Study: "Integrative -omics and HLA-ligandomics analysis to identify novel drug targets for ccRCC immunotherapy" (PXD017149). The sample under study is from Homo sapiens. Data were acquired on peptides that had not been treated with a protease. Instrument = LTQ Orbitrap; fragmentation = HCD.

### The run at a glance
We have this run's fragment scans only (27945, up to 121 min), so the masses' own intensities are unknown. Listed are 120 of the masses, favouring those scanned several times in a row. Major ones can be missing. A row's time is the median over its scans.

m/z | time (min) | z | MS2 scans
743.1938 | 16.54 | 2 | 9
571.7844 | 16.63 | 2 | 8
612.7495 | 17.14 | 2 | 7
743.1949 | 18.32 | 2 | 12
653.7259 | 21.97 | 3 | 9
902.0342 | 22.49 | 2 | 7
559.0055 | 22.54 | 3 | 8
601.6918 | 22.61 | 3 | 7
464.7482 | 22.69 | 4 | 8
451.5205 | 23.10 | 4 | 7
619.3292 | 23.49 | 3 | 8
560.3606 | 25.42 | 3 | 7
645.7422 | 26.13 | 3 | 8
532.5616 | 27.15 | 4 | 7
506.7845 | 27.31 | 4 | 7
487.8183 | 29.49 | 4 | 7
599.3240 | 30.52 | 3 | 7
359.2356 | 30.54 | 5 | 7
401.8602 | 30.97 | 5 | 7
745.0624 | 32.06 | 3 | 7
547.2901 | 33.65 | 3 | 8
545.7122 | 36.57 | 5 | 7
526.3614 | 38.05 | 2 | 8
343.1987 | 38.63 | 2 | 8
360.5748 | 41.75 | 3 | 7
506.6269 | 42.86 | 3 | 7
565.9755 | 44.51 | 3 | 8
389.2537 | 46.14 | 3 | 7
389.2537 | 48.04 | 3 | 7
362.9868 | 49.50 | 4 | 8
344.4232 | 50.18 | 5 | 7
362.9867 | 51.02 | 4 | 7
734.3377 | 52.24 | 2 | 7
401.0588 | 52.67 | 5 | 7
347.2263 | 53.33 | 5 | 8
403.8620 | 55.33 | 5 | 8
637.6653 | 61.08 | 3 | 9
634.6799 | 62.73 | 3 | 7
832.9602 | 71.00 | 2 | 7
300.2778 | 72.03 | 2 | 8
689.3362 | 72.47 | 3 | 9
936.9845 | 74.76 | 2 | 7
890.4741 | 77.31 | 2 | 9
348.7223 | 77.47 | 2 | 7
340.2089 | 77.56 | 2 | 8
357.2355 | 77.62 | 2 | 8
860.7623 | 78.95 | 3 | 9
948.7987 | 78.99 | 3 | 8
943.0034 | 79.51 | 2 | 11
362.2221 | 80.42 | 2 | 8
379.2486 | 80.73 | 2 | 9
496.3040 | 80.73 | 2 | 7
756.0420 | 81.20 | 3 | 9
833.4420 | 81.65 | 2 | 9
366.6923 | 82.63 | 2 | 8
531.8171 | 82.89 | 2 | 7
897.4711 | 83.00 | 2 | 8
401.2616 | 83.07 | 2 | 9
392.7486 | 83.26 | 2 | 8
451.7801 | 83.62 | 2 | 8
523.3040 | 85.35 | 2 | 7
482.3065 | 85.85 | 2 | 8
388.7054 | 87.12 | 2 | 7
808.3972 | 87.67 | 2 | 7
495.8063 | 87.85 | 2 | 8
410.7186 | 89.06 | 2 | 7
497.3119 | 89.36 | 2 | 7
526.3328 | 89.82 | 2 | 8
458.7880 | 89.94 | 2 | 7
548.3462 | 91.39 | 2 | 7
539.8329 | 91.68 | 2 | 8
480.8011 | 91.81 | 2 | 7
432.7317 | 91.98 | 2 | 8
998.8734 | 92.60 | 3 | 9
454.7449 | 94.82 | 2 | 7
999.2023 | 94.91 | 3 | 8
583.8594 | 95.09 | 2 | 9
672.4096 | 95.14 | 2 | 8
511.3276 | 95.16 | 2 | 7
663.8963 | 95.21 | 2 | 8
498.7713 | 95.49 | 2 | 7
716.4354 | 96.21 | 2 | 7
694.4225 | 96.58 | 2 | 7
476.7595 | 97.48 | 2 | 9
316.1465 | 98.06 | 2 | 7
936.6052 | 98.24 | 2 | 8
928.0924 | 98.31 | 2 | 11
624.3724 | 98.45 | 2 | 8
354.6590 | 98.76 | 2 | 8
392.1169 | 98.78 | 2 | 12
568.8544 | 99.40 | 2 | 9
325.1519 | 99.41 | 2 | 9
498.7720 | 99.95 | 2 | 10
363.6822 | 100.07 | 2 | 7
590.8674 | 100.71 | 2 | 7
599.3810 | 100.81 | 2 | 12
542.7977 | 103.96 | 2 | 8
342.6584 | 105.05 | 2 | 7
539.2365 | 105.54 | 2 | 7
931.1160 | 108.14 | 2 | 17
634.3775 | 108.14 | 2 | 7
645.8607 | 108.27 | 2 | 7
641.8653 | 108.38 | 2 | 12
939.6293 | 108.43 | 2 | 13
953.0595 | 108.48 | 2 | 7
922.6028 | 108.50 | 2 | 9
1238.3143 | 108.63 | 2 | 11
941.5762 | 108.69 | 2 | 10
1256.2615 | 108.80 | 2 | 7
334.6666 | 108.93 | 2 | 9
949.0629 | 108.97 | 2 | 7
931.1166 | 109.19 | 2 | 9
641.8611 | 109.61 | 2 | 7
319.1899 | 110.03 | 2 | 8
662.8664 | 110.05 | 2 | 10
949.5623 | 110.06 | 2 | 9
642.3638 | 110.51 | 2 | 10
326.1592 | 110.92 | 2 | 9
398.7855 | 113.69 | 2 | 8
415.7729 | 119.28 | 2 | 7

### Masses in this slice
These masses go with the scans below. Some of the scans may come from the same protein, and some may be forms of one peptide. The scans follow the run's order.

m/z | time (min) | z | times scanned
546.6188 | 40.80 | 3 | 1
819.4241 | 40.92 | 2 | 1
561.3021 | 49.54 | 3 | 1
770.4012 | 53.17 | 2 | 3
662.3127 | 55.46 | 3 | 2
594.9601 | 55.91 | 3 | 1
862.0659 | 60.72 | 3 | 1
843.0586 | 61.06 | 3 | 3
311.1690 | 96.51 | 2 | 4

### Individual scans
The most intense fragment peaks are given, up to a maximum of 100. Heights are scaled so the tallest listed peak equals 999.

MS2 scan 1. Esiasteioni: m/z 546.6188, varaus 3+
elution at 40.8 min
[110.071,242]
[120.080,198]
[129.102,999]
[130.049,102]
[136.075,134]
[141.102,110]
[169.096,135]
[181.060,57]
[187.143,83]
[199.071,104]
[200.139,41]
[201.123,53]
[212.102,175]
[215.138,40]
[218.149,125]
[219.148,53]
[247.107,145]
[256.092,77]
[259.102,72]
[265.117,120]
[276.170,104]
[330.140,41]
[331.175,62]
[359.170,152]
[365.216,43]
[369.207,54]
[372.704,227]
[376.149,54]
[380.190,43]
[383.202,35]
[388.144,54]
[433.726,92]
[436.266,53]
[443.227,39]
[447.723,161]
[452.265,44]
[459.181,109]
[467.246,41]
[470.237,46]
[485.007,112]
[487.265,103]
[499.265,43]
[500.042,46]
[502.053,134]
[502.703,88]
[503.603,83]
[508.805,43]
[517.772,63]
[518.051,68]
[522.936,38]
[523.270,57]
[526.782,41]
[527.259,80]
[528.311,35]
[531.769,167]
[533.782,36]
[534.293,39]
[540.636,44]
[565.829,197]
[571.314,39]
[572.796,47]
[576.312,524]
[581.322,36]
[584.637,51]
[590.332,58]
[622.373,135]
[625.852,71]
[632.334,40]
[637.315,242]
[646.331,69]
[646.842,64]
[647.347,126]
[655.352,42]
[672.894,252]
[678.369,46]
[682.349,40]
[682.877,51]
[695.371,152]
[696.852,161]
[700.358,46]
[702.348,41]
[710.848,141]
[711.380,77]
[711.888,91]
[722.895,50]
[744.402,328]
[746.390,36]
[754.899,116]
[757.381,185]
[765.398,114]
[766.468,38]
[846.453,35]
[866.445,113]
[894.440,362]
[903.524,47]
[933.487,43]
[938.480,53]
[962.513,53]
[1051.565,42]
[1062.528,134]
Matches:
- (ac)-SSGNAKIGHPAPNFKA, probability 0.99
Peak assignments:
m/z 110.071: imm. H
m/z 120.080: imm. F
m/z 130.049: b1
m/z 141.102: internal PA-CO
m/z 169.096: internal PA
m/z 199.071: b2-H2O
m/z 200.139: y2-H2O
m/z 201.123: y2-NH3
m/z 212.102: internal PN
m/z 218.149: y2
m/z 256.092: b3-H2O
m/z 259.102: internal SGN
m/z 276.170: internal FK
m/z 330.140: internal SGNA
m/z 359.170: internal PNF
m/z 365.216: y3
m/z 372.704: y7(2+)
m/z 380.190: internal PAPN
m/z 388.144: b4
m/z 436.266: internal KIGH
m/z 447.723: b9(2+)
m/z 459.181: b5
m/z 487.265: internal PNFK
m/z 503.603: y15(3+)
m/z 517.772: y10-NH3(2+)
m/z 527.259: internal PAPNF
m/z 531.769: b11(2+)
m/z 576.312: y5
m/z 590.332: y11(2+)
m/z 625.852: y12(2+)
m/z 637.315: b13(2+)
m/z 647.347: y6
m/z 655.352: internal PAPNFK
m/z 682.349: b7-H2O
m/z 682.877: y13(2+)
m/z 700.358: b7
m/z 710.848: b14(2+)
m/z 711.380: y14(2+)
m/z 711.888: y14(2+)+i
m/z 744.402: y7
m/z 746.390: y15-NH3(2+)
m/z 754.899: y15(2+)
m/z 757.381: b8
m/z 866.445: a9
m/z 894.440: b9
m/z 938.480: y9
m/z 1051.565: y10
m/z 1062.528: b11

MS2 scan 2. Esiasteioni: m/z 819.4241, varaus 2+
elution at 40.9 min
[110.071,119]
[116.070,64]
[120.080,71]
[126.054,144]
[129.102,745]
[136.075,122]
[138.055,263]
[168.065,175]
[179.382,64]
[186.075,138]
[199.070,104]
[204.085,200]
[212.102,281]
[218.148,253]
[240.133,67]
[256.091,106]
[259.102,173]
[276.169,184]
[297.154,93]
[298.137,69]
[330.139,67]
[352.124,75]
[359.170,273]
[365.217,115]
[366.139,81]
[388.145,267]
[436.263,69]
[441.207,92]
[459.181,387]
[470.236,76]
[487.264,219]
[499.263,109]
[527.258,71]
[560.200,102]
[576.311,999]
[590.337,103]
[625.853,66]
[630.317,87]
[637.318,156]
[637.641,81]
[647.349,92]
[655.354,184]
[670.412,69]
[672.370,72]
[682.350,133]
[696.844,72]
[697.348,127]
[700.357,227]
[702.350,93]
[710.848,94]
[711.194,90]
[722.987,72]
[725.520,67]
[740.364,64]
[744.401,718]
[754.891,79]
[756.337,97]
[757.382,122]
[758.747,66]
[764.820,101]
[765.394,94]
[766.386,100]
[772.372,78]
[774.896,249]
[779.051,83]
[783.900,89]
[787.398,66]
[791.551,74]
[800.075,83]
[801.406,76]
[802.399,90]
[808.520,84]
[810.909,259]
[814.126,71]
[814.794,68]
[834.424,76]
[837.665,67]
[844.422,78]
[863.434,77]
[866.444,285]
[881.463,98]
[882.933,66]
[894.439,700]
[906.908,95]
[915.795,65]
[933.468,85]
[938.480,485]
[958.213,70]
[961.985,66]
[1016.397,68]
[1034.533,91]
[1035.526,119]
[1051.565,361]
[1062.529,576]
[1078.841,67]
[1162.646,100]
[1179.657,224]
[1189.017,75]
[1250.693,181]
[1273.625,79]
Same neutral mass as scan 1, at another charge and at about the same time. The peaks in common include scan 1's y3, y5, y6, y7, y9, y10, y11(2+) and y12(2+).
Matches:
- (ac)-SSGNAKIGHPAPNFKA, probability 0.99
Peak assignments:
m/z 110.071: imm. H
m/z 120.080: imm. F
m/z 199.070: b2-H2O
m/z 212.102: internal PN
m/z 218.148: y2
m/z 256.091: b3-H2O
m/z 259.102: internal SGN
m/z 276.169: internal FK
m/z 330.139: internal SGNA
m/z 359.170: internal PNF
m/z 365.217: y3
m/z 388.145: b4
m/z 436.263: internal KIGH
m/z 459.181: b5
m/z 487.264: internal PNFK
m/z 527.258: internal PAPNF
m/z 576.311: y5
m/z 590.337: y11(2+)
m/z 625.853: y12(2+)
m/z 630.317: y6-NH3
m/z 637.318: b13(2+)
m/z 647.349: y6
m/z 655.354: internal PAPNFK
m/z 672.370: a7
m/z 682.350: b7-H2O
m/z 700.357: b7
m/z 710.848: b14(2+)
m/z 744.401: y7
m/z 757.382: b8
m/z 766.386: b15-NH3(2+)
m/z 774.896: b15(2+)
m/z 810.909: prec-NH3(2+)
m/z 866.444: a9
m/z 881.463: y8
m/z 894.439: b9
m/z 938.480: y9
m/z 1034.533: y10-NH3
m/z 1051.565: y10
m/z 1062.529: b11
m/z 1179.657: y11
m/z 1250.693: y12
m/z 1273.625: b13

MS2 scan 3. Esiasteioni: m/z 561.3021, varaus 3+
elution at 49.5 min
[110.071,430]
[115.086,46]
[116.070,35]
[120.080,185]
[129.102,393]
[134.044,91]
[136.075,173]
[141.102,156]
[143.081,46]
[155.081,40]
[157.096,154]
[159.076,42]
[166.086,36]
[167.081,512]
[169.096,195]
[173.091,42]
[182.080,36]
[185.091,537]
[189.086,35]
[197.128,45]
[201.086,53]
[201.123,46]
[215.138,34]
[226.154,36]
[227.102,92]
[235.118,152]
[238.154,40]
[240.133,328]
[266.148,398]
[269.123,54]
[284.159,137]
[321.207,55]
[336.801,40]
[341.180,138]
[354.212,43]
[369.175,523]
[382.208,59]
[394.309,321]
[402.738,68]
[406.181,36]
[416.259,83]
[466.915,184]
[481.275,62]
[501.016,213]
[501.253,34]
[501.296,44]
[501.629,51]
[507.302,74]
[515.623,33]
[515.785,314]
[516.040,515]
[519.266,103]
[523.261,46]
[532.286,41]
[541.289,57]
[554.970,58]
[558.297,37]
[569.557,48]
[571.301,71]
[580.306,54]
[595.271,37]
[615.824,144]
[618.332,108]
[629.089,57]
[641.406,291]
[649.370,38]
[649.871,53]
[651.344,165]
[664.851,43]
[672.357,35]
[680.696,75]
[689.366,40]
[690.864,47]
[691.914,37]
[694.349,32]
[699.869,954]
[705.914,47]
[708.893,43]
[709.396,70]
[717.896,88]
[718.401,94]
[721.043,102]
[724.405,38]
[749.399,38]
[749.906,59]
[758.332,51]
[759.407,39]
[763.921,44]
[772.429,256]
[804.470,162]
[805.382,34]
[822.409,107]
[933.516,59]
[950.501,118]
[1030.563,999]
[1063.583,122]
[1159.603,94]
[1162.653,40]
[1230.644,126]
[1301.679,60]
Matches:
- PSVPAAEPEYPKGIRA, probability 0.99
Peak assignments:
m/z 115.086: internal AA-CO
m/z 136.075: imm. Y
m/z 141.102: internal PA-CO
m/z 143.081: internal AA
m/z 157.096: a2
m/z 167.081: b2-H2O
m/z 169.096: internal PA
m/z 173.091: internal AE-CO
m/z 185.091: b2
m/z 197.128: internal VP
m/z 201.086: internal AE
m/z 226.154: internal PK
m/z 227.102: internal EP
m/z 240.133: internal PAA
m/z 266.148: b3-H2O
m/z 284.159: b3
m/z 321.207: y6(2+)
m/z 369.175: internal PAAE
m/z 402.738: y7(2+)
m/z 416.259: y4
m/z 466.915: y13(3+)
m/z 515.785: y9(2+)
m/z 571.301: y10-H2O(2+)
m/z 580.306: y10(2+)
m/z 595.271: internal PAAEPE
m/z 615.824: y11(2+)
m/z 641.406: y6
m/z 651.344: y12(2+)
m/z 690.864: y13-H2O(2+)
m/z 699.869: y13(2+)
m/z 749.399: y14(2+)
m/z 749.906: y14(2+)+i
m/z 804.470: y7
m/z 933.516: y8
m/z 1030.563: y9
m/z 1159.603: y10
m/z 1230.644: y11
m/z 1301.679: y12

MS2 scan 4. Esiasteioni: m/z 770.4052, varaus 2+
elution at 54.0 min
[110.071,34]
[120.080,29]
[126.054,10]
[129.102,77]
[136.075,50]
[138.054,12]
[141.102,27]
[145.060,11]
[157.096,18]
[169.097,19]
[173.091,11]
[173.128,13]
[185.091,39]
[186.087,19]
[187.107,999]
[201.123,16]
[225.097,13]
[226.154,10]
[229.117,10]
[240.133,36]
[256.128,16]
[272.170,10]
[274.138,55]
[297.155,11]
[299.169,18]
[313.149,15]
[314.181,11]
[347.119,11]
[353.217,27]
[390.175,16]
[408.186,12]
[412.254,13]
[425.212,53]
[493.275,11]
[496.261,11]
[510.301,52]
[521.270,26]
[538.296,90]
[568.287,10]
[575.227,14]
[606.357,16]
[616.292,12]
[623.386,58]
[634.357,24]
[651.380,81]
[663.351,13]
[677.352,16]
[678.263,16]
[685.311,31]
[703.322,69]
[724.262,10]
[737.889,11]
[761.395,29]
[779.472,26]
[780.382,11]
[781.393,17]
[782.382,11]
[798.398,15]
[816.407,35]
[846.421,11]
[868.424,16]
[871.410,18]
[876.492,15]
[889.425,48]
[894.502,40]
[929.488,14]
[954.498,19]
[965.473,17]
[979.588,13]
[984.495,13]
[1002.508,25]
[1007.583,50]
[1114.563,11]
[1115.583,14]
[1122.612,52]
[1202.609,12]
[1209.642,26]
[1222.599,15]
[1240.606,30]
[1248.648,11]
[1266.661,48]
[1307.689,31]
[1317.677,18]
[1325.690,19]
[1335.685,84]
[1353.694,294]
Matches:
- (pyro)-QKGQIIKDIDSGSPA, probability 0.99
Peak assignments:
m/z 145.060: internal SG
m/z 157.096: internal SP-CO
m/z 169.097: y2-H2O
m/z 185.091: internal SP
m/z 186.087: internal GQ
m/z 187.107: y2
m/z 201.123: internal DI-CO
m/z 229.117: internal DI
m/z 240.133: b2
m/z 256.128: y3-H2O
m/z 274.138: y3
m/z 297.155: b3
m/z 299.169: internal GQI
m/z 313.149: y4-H2O
m/z 314.181: internal KGQ
m/z 347.119: internal DSGS
m/z 408.186: b4-NH3
m/z 412.254: internal GQII
m/z 425.212: b4
m/z 510.301: a5
m/z 521.270: b5-NH3
m/z 538.296: b5
m/z 623.386: a6
m/z 634.357: b6-NH3
m/z 651.380: b6
m/z 677.352: b13(2+)
m/z 761.395: prec-H2O(2+)
m/z 779.472: b7
m/z 871.410: y9-H2O
m/z 876.492: b8-H2O
m/z 889.425: y9
m/z 894.502: b8
m/z 979.588: a9
m/z 984.495: y10-H2O
m/z 1002.508: y10
m/z 1007.583: b9
m/z 1115.583: y11
m/z 1122.612: b10
m/z 1209.642: b11
m/z 1248.648: b12-H2O
m/z 1266.661: b12
m/z 1335.685: b13-H2O
m/z 1353.694: b13

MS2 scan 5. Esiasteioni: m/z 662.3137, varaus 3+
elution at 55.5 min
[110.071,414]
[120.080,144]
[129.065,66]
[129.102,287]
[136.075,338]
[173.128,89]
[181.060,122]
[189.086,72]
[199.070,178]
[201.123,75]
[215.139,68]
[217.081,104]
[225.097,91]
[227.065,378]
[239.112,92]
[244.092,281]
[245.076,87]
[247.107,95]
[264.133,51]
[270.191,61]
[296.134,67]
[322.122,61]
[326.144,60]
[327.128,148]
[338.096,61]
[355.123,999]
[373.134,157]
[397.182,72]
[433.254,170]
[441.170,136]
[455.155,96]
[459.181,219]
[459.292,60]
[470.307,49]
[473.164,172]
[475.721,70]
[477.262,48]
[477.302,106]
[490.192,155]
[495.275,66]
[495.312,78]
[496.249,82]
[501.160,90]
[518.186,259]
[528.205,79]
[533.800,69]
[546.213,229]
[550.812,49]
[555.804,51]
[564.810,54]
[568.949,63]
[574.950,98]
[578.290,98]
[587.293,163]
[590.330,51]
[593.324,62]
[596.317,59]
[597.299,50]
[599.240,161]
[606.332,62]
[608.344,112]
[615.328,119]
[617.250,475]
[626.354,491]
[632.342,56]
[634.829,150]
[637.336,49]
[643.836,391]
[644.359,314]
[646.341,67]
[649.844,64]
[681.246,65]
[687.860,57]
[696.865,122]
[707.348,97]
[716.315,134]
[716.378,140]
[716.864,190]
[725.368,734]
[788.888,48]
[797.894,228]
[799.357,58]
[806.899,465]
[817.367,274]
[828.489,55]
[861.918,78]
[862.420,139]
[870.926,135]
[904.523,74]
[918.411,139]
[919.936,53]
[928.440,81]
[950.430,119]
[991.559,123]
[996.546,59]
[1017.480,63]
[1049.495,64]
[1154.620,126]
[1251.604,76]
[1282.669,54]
Matches:
- EDQYYLRVTTVASHTSD, probability 0.99
Peak assignments:
m/z 110.071: imm. H
m/z 136.075: imm. Y
m/z 173.128: internal VT-CO
m/z 189.086: internal TS
m/z 201.123: internal VT
m/z 217.081: a2
m/z 225.097: internal SH
m/z 227.065: b2-H2O
m/z 239.112: internal HT
m/z 244.092: internal DQ
m/z 245.076: b2
m/z 270.191: internal LR
m/z 296.134: internal ASH
m/z 322.122: y3
m/z 326.144: internal SHT
m/z 355.123: b3-H2O
m/z 373.134: b3
m/z 397.182: internal ASHT
m/z 433.254: internal YLR
m/z 441.170: y4-H2O
m/z 459.181: y4
m/z 470.307: internal LRVT
m/z 475.721: b7-H2O(2+)
m/z 518.186: b4-H2O
m/z 528.205: y5-H2O
m/z 546.213: y5
m/z 578.290: y11-H2O(2+)
m/z 587.293: y11(2+)
m/z 596.317: internal YYLR
m/z 599.240: y6-H2O
m/z 617.250: y6
m/z 634.829: y12-H2O(2+)
m/z 643.836: y12(2+)
m/z 681.246: b5-H2O
m/z 716.315: y7
m/z 725.368: y13(2+)
m/z 797.894: y14-H2O(2+)
m/z 799.357: y8-H2O
m/z 806.899: y14(2+)
m/z 817.367: y8
m/z 861.918: y15-H2O(2+)
m/z 862.420: y15-NH3(2+)
m/z 870.926: y15(2+)
m/z 918.411: y9
m/z 919.936: y16-NH3(2+)
m/z 928.440: y16(2+)
m/z 950.430: b7-H2O
m/z 1017.480: y10
m/z 1049.495: b8-H2O
m/z 1251.604: b10-H2O

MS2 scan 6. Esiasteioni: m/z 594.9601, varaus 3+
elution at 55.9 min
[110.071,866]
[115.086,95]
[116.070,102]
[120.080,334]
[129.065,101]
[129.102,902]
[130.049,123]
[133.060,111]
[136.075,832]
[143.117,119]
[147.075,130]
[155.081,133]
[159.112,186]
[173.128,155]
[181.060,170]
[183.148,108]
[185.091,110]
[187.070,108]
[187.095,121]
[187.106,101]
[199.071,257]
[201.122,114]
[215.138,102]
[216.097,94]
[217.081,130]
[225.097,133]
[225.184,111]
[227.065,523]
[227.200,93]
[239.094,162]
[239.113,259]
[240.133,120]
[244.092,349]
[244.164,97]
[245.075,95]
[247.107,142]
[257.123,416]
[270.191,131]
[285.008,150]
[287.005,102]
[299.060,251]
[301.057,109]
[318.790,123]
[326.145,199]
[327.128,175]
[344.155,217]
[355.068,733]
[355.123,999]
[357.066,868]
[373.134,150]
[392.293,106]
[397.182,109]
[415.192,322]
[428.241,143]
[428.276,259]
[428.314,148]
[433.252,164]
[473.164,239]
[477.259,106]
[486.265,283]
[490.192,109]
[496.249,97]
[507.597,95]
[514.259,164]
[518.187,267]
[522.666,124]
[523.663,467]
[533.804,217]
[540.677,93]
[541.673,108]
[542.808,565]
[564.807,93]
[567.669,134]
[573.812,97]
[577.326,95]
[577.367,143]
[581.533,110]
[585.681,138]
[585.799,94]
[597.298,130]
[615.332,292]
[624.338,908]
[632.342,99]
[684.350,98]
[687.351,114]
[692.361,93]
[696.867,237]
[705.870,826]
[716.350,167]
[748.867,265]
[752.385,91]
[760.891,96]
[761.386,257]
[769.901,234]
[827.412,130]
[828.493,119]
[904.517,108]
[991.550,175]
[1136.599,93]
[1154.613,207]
Against scan 5, the neutral mass is about 202.06 Da lighter. The peaks in common include that scan's b2 and b3. Shifted by that mass: scan 5's y4 to 257.123 (y2 here), y5 to 344.155 (y3 here), y6 to 415.192 (y4 here), y7 to 514.259 (y5 here), y9 to 716.350 (y7 here).
Matches:
- EDQYYLRVTTVASHT, probability 0.99
Peak assignments:
m/z 110.071: imm. H
m/z 129.065: y2(2+)
m/z 136.075: imm. Y
m/z 173.128: internal VT-CO
m/z 201.122: internal VT
m/z 216.097: internal DQ-CO
m/z 217.081: a2
m/z 225.097: internal SH
m/z 227.065: b2-H2O
m/z 239.113: y2-H2O
m/z 244.092: internal DQ
m/z 245.075: b2
m/z 257.123: y2
m/z 270.191: internal LR
m/z 326.145: y3-H2O
m/z 344.155: y3
m/z 355.123: b3-H2O
m/z 373.134: b3
m/z 397.182: y4-H2O
m/z 415.192: y4
m/z 433.252: internal YLR
m/z 477.259: y9-H2O(2+)
m/z 486.265: y9(2+)
m/z 496.249: y5-H2O
m/z 514.259: y5
m/z 518.187: b4-H2O
m/z 533.804: y10-H2O(2+)
m/z 542.808: y10(2+)
m/z 597.298: y6-H2O
m/z 615.332: y11-H2O(2+)
m/z 624.338: y11(2+)
m/z 696.867: y12-H2O(2+)
m/z 705.870: y12(2+)
m/z 716.350: y7
m/z 760.891: y13-H2O(2+)
m/z 761.386: y13-NH3(2+)
m/z 769.901: y13(2+)
m/z 827.412: y14(2+)

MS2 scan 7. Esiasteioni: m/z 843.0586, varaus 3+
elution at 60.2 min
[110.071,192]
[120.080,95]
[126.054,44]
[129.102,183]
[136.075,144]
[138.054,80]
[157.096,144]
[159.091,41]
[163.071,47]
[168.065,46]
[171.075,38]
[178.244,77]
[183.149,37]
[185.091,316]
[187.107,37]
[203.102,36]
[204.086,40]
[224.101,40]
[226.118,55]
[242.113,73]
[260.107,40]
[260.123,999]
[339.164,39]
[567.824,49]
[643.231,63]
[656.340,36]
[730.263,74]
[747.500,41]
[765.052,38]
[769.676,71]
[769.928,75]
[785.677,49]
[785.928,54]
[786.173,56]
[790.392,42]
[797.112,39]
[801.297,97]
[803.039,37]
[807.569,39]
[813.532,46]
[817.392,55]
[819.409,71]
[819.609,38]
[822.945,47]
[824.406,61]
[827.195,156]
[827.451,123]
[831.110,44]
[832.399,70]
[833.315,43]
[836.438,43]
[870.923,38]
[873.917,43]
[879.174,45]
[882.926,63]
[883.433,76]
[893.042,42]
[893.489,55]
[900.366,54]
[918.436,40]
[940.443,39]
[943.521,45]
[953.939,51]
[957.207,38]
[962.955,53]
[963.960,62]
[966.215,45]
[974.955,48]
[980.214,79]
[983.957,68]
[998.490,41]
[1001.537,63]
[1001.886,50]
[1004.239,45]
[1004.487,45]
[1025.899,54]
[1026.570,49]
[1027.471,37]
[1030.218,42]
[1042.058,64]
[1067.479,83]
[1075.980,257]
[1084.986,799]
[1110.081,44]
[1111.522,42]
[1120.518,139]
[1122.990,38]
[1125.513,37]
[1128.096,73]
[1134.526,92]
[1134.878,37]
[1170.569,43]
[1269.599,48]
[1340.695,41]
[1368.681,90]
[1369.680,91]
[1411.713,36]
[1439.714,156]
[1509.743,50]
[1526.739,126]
Matches:
- EDQYYLRVTTVASHTSDSDVPSG, probability 0.99
Peak assignments:
m/z 110.071: imm. H
m/z 136.075: imm. Y
m/z 157.096: internal PS-CO
m/z 163.071: y2
m/z 185.091: internal PS
m/z 203.102: internal TT
m/z 242.113: y3-H2O
m/z 260.123: y3
m/z 832.399: b14(2+)
m/z 873.917: b15-H2O(2+)
m/z 882.926: b15(2+)
m/z 883.433: b15(2+)+i
m/z 974.955: b17-H2O(2+)
m/z 983.957: b17(2+)
m/z 1027.471: b18(2+)
m/z 1075.980: b19-H2O(2+)
m/z 1084.986: b19(2+)
m/z 1125.513: b20-H2O(2+)
m/z 1134.526: b20(2+)
m/z 1269.599: b10
m/z 1368.681: b11
m/z 1369.680: b11+i
m/z 1411.713: a12
m/z 1439.714: b12
m/z 1526.739: b13

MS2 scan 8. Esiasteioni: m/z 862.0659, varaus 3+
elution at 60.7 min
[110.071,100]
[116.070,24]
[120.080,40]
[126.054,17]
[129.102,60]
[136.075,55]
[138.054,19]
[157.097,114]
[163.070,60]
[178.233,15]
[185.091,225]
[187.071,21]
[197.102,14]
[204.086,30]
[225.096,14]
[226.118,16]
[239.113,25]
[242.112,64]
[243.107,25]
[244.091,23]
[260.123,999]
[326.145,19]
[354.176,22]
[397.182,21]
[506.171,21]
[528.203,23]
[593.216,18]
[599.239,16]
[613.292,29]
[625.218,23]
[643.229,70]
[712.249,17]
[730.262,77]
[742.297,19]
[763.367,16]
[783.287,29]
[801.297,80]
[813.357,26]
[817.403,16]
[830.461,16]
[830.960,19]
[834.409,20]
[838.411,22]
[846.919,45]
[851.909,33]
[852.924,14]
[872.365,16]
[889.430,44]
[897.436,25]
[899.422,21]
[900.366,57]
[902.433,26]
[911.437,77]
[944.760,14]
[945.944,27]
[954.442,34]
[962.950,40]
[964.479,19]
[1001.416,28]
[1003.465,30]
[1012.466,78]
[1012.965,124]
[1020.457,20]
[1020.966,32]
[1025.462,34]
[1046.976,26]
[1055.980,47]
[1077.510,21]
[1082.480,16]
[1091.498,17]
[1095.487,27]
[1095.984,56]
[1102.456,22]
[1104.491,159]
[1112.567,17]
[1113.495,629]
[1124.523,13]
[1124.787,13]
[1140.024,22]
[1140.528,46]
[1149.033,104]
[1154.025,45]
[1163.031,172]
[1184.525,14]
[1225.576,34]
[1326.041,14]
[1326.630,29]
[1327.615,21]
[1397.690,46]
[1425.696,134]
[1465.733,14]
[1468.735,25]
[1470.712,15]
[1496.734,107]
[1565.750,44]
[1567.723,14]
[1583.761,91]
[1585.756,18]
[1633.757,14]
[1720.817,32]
Relative to scan 7, the neutral mass is about 57.02 Da heavier. Recurring here: scan 7's y2 and y3. Moved by the same mass, divided by the ion's charge: scan 7's b10 to 1326.630 (b11 here), b11 to 1425.696 (b12 here), b12 to 1496.734 (b13 here), b13 to 1583.761 (b14 here), b15(2+) to 911.437 (b16(2+) here).
Matches:
- GEDQYYLRVTTVASHTSDSDVPSG, probability 0.99
Peak assignments:
m/z 110.071: imm. H
m/z 136.075: imm. Y
m/z 157.097: internal PS-CO
m/z 163.070: y2
m/z 185.091: internal PS
m/z 187.071: b2
m/z 197.102: internal SH-CO
m/z 225.096: internal SH
m/z 239.113: internal HT
m/z 242.112: y3-H2O
m/z 244.091: internal DQ
m/z 260.123: y3
m/z 326.145: internal SHT
m/z 397.182: internal ASHT
m/z 593.216: b5
m/z 613.292: b10(2+)
m/z 851.909: b15-H2O(2+)
m/z 902.433: b16-H2O(2+)
m/z 911.437: b16(2+)
m/z 945.944: b17-H2O(2+)
m/z 1001.416: y10
m/z 1003.465: b18-H2O(2+)
m/z 1012.466: b18(2+)
m/z 1012.965: b18(2+)+i
m/z 1025.462: b8
m/z 1046.976: b19-H2O(2+)
m/z 1055.980: b19(2+)
m/z 1104.491: b20-H2O(2+)
m/z 1113.495: b20(2+)
m/z 1124.523: b9
m/z 1154.025: b21-H2O(2+)
m/z 1163.031: b21(2+)
m/z 1225.576: b10
m/z 1326.630: b11
m/z 1397.690: a12
m/z 1425.696: b12
m/z 1468.735: a13
m/z 1496.734: b13
m/z 1565.750: b14-H2O
m/z 1583.761: b14
m/z 1720.817: b15

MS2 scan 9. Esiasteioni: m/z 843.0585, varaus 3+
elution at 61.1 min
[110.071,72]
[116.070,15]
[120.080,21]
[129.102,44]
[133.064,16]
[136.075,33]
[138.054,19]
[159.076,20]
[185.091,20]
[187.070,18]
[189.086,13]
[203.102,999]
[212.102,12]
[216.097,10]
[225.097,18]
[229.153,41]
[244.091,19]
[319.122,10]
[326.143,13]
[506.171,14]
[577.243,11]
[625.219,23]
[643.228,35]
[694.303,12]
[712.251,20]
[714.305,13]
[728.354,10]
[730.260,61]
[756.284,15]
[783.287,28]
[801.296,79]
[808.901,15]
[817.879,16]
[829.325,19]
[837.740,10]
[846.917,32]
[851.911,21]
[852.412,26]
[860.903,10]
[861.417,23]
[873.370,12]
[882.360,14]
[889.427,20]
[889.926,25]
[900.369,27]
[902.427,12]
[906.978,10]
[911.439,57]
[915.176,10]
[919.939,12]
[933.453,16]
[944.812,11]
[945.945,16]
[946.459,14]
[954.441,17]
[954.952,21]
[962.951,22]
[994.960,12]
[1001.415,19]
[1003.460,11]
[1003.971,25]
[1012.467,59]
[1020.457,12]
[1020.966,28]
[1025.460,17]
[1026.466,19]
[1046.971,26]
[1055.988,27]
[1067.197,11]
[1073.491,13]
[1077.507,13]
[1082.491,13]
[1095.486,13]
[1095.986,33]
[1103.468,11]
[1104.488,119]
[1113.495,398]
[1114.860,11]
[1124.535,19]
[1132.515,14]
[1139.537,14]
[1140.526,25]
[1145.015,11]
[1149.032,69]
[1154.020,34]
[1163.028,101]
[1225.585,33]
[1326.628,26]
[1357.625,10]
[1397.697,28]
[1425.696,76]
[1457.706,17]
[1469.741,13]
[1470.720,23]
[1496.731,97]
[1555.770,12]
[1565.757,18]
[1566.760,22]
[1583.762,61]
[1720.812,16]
Against scan 8, this peptide measures about 57.02 Da lighter. Shared peaks include scan 8's b13, b14, b15, b16(2+), b18(2+), b19(2+), b20(2+) and b21(2+). Shifted by that mass: that scan's y3 to 203.102 (y2 here).
Matches:
- GEDQYYLRVTTVASHTSDSDVPS, probability 0.99
Peak assignments:
m/z 110.071: imm. H
m/z 136.075: imm. Y
m/z 159.076: a2
m/z 185.091: y2-H2O
m/z 187.070: b2
m/z 189.086: internal TS
m/z 203.102: y2
m/z 216.097: internal DQ-CO
m/z 225.097: internal SH
m/z 244.091: internal DQ
m/z 326.143: internal SHT
m/z 756.284: b6
m/z 851.911: b15-H2O(2+)
m/z 852.412: b15-H2O(2+)+i
m/z 902.427: b16-H2O(2+)
m/z 911.439: b16(2+)
m/z 945.945: b17-H2O(2+)
m/z 954.952: b17(2+)
m/z 1003.460: b18-H2O(2+)
m/z 1012.467: b18(2+)
m/z 1025.460: b8
m/z 1026.466: b8+i
m/z 1046.971: b19-H2O(2+)
m/z 1055.988: b19(2+)
m/z 1104.488: b20-H2O(2+)
m/z 1113.495: b20(2+)
m/z 1124.535: b9
m/z 1154.020: b21-H2O(2+)
m/z 1163.028: b21(2+)
m/z 1225.585: b10
m/z 1326.628: b11
m/z 1397.697: a12
m/z 1425.696: b12
m/z 1496.731: b13
m/z 1555.770: a14
m/z 1565.757: b14-H2O
m/z 1566.760: b14-H2O+i
m/z 1583.762: b14
m/z 1720.812: b15

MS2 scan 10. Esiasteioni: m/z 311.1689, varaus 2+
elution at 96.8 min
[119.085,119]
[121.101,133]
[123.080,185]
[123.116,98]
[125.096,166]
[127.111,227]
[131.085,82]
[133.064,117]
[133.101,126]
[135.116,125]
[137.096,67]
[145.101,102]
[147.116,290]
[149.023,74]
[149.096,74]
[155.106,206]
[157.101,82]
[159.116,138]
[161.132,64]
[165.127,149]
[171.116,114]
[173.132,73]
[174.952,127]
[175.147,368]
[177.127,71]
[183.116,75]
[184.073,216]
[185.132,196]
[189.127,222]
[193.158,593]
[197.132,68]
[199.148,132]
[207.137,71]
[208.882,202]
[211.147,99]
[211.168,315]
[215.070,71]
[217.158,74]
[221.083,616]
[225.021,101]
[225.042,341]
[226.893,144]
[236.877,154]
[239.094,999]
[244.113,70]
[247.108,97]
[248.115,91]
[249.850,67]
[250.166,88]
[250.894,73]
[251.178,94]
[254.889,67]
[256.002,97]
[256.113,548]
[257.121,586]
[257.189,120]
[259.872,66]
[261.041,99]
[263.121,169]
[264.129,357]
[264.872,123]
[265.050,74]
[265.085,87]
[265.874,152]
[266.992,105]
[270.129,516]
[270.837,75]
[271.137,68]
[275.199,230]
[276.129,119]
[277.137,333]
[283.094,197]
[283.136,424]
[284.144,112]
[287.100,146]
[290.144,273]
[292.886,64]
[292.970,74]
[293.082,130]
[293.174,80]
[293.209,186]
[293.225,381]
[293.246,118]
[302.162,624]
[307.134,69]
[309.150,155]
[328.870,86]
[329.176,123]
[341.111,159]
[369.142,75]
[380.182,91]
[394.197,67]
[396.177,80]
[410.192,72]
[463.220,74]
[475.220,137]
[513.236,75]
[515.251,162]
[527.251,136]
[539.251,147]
Matches: unknown

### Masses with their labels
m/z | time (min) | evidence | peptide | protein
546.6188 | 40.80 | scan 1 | (ac)-SSGNAKIGHPAPNFKA | PRDX1
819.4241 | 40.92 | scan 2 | (ac)-SSGNAKIGHPAPNFKA | PRDX1
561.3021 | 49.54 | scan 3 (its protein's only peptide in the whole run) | PSVPAAEPEYPKGIRA | AK2 (rests on one peptide)
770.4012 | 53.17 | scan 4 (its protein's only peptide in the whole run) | (pyro)-QKGQIIKDIDSGSPA | PDZK1 (rests on one peptide)
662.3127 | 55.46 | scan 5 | EDQYYLRVTTVASHTSD | CLU
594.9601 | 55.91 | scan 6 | EDQYYLRVTTVASHT | CLU
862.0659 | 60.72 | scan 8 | GEDQYYLRVTTVASHTSDSDVPSG | CLU
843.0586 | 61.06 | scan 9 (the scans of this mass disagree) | GEDQYYLRVTTVASHTSDSDVPS | CLU
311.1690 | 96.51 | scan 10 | unlabelled | -

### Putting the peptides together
- Scans 5, 6, 7, 8 and 9: 5 peptides of Clusterin (CLU, P10909). These scans cover residues 378-401 of its 449 residues.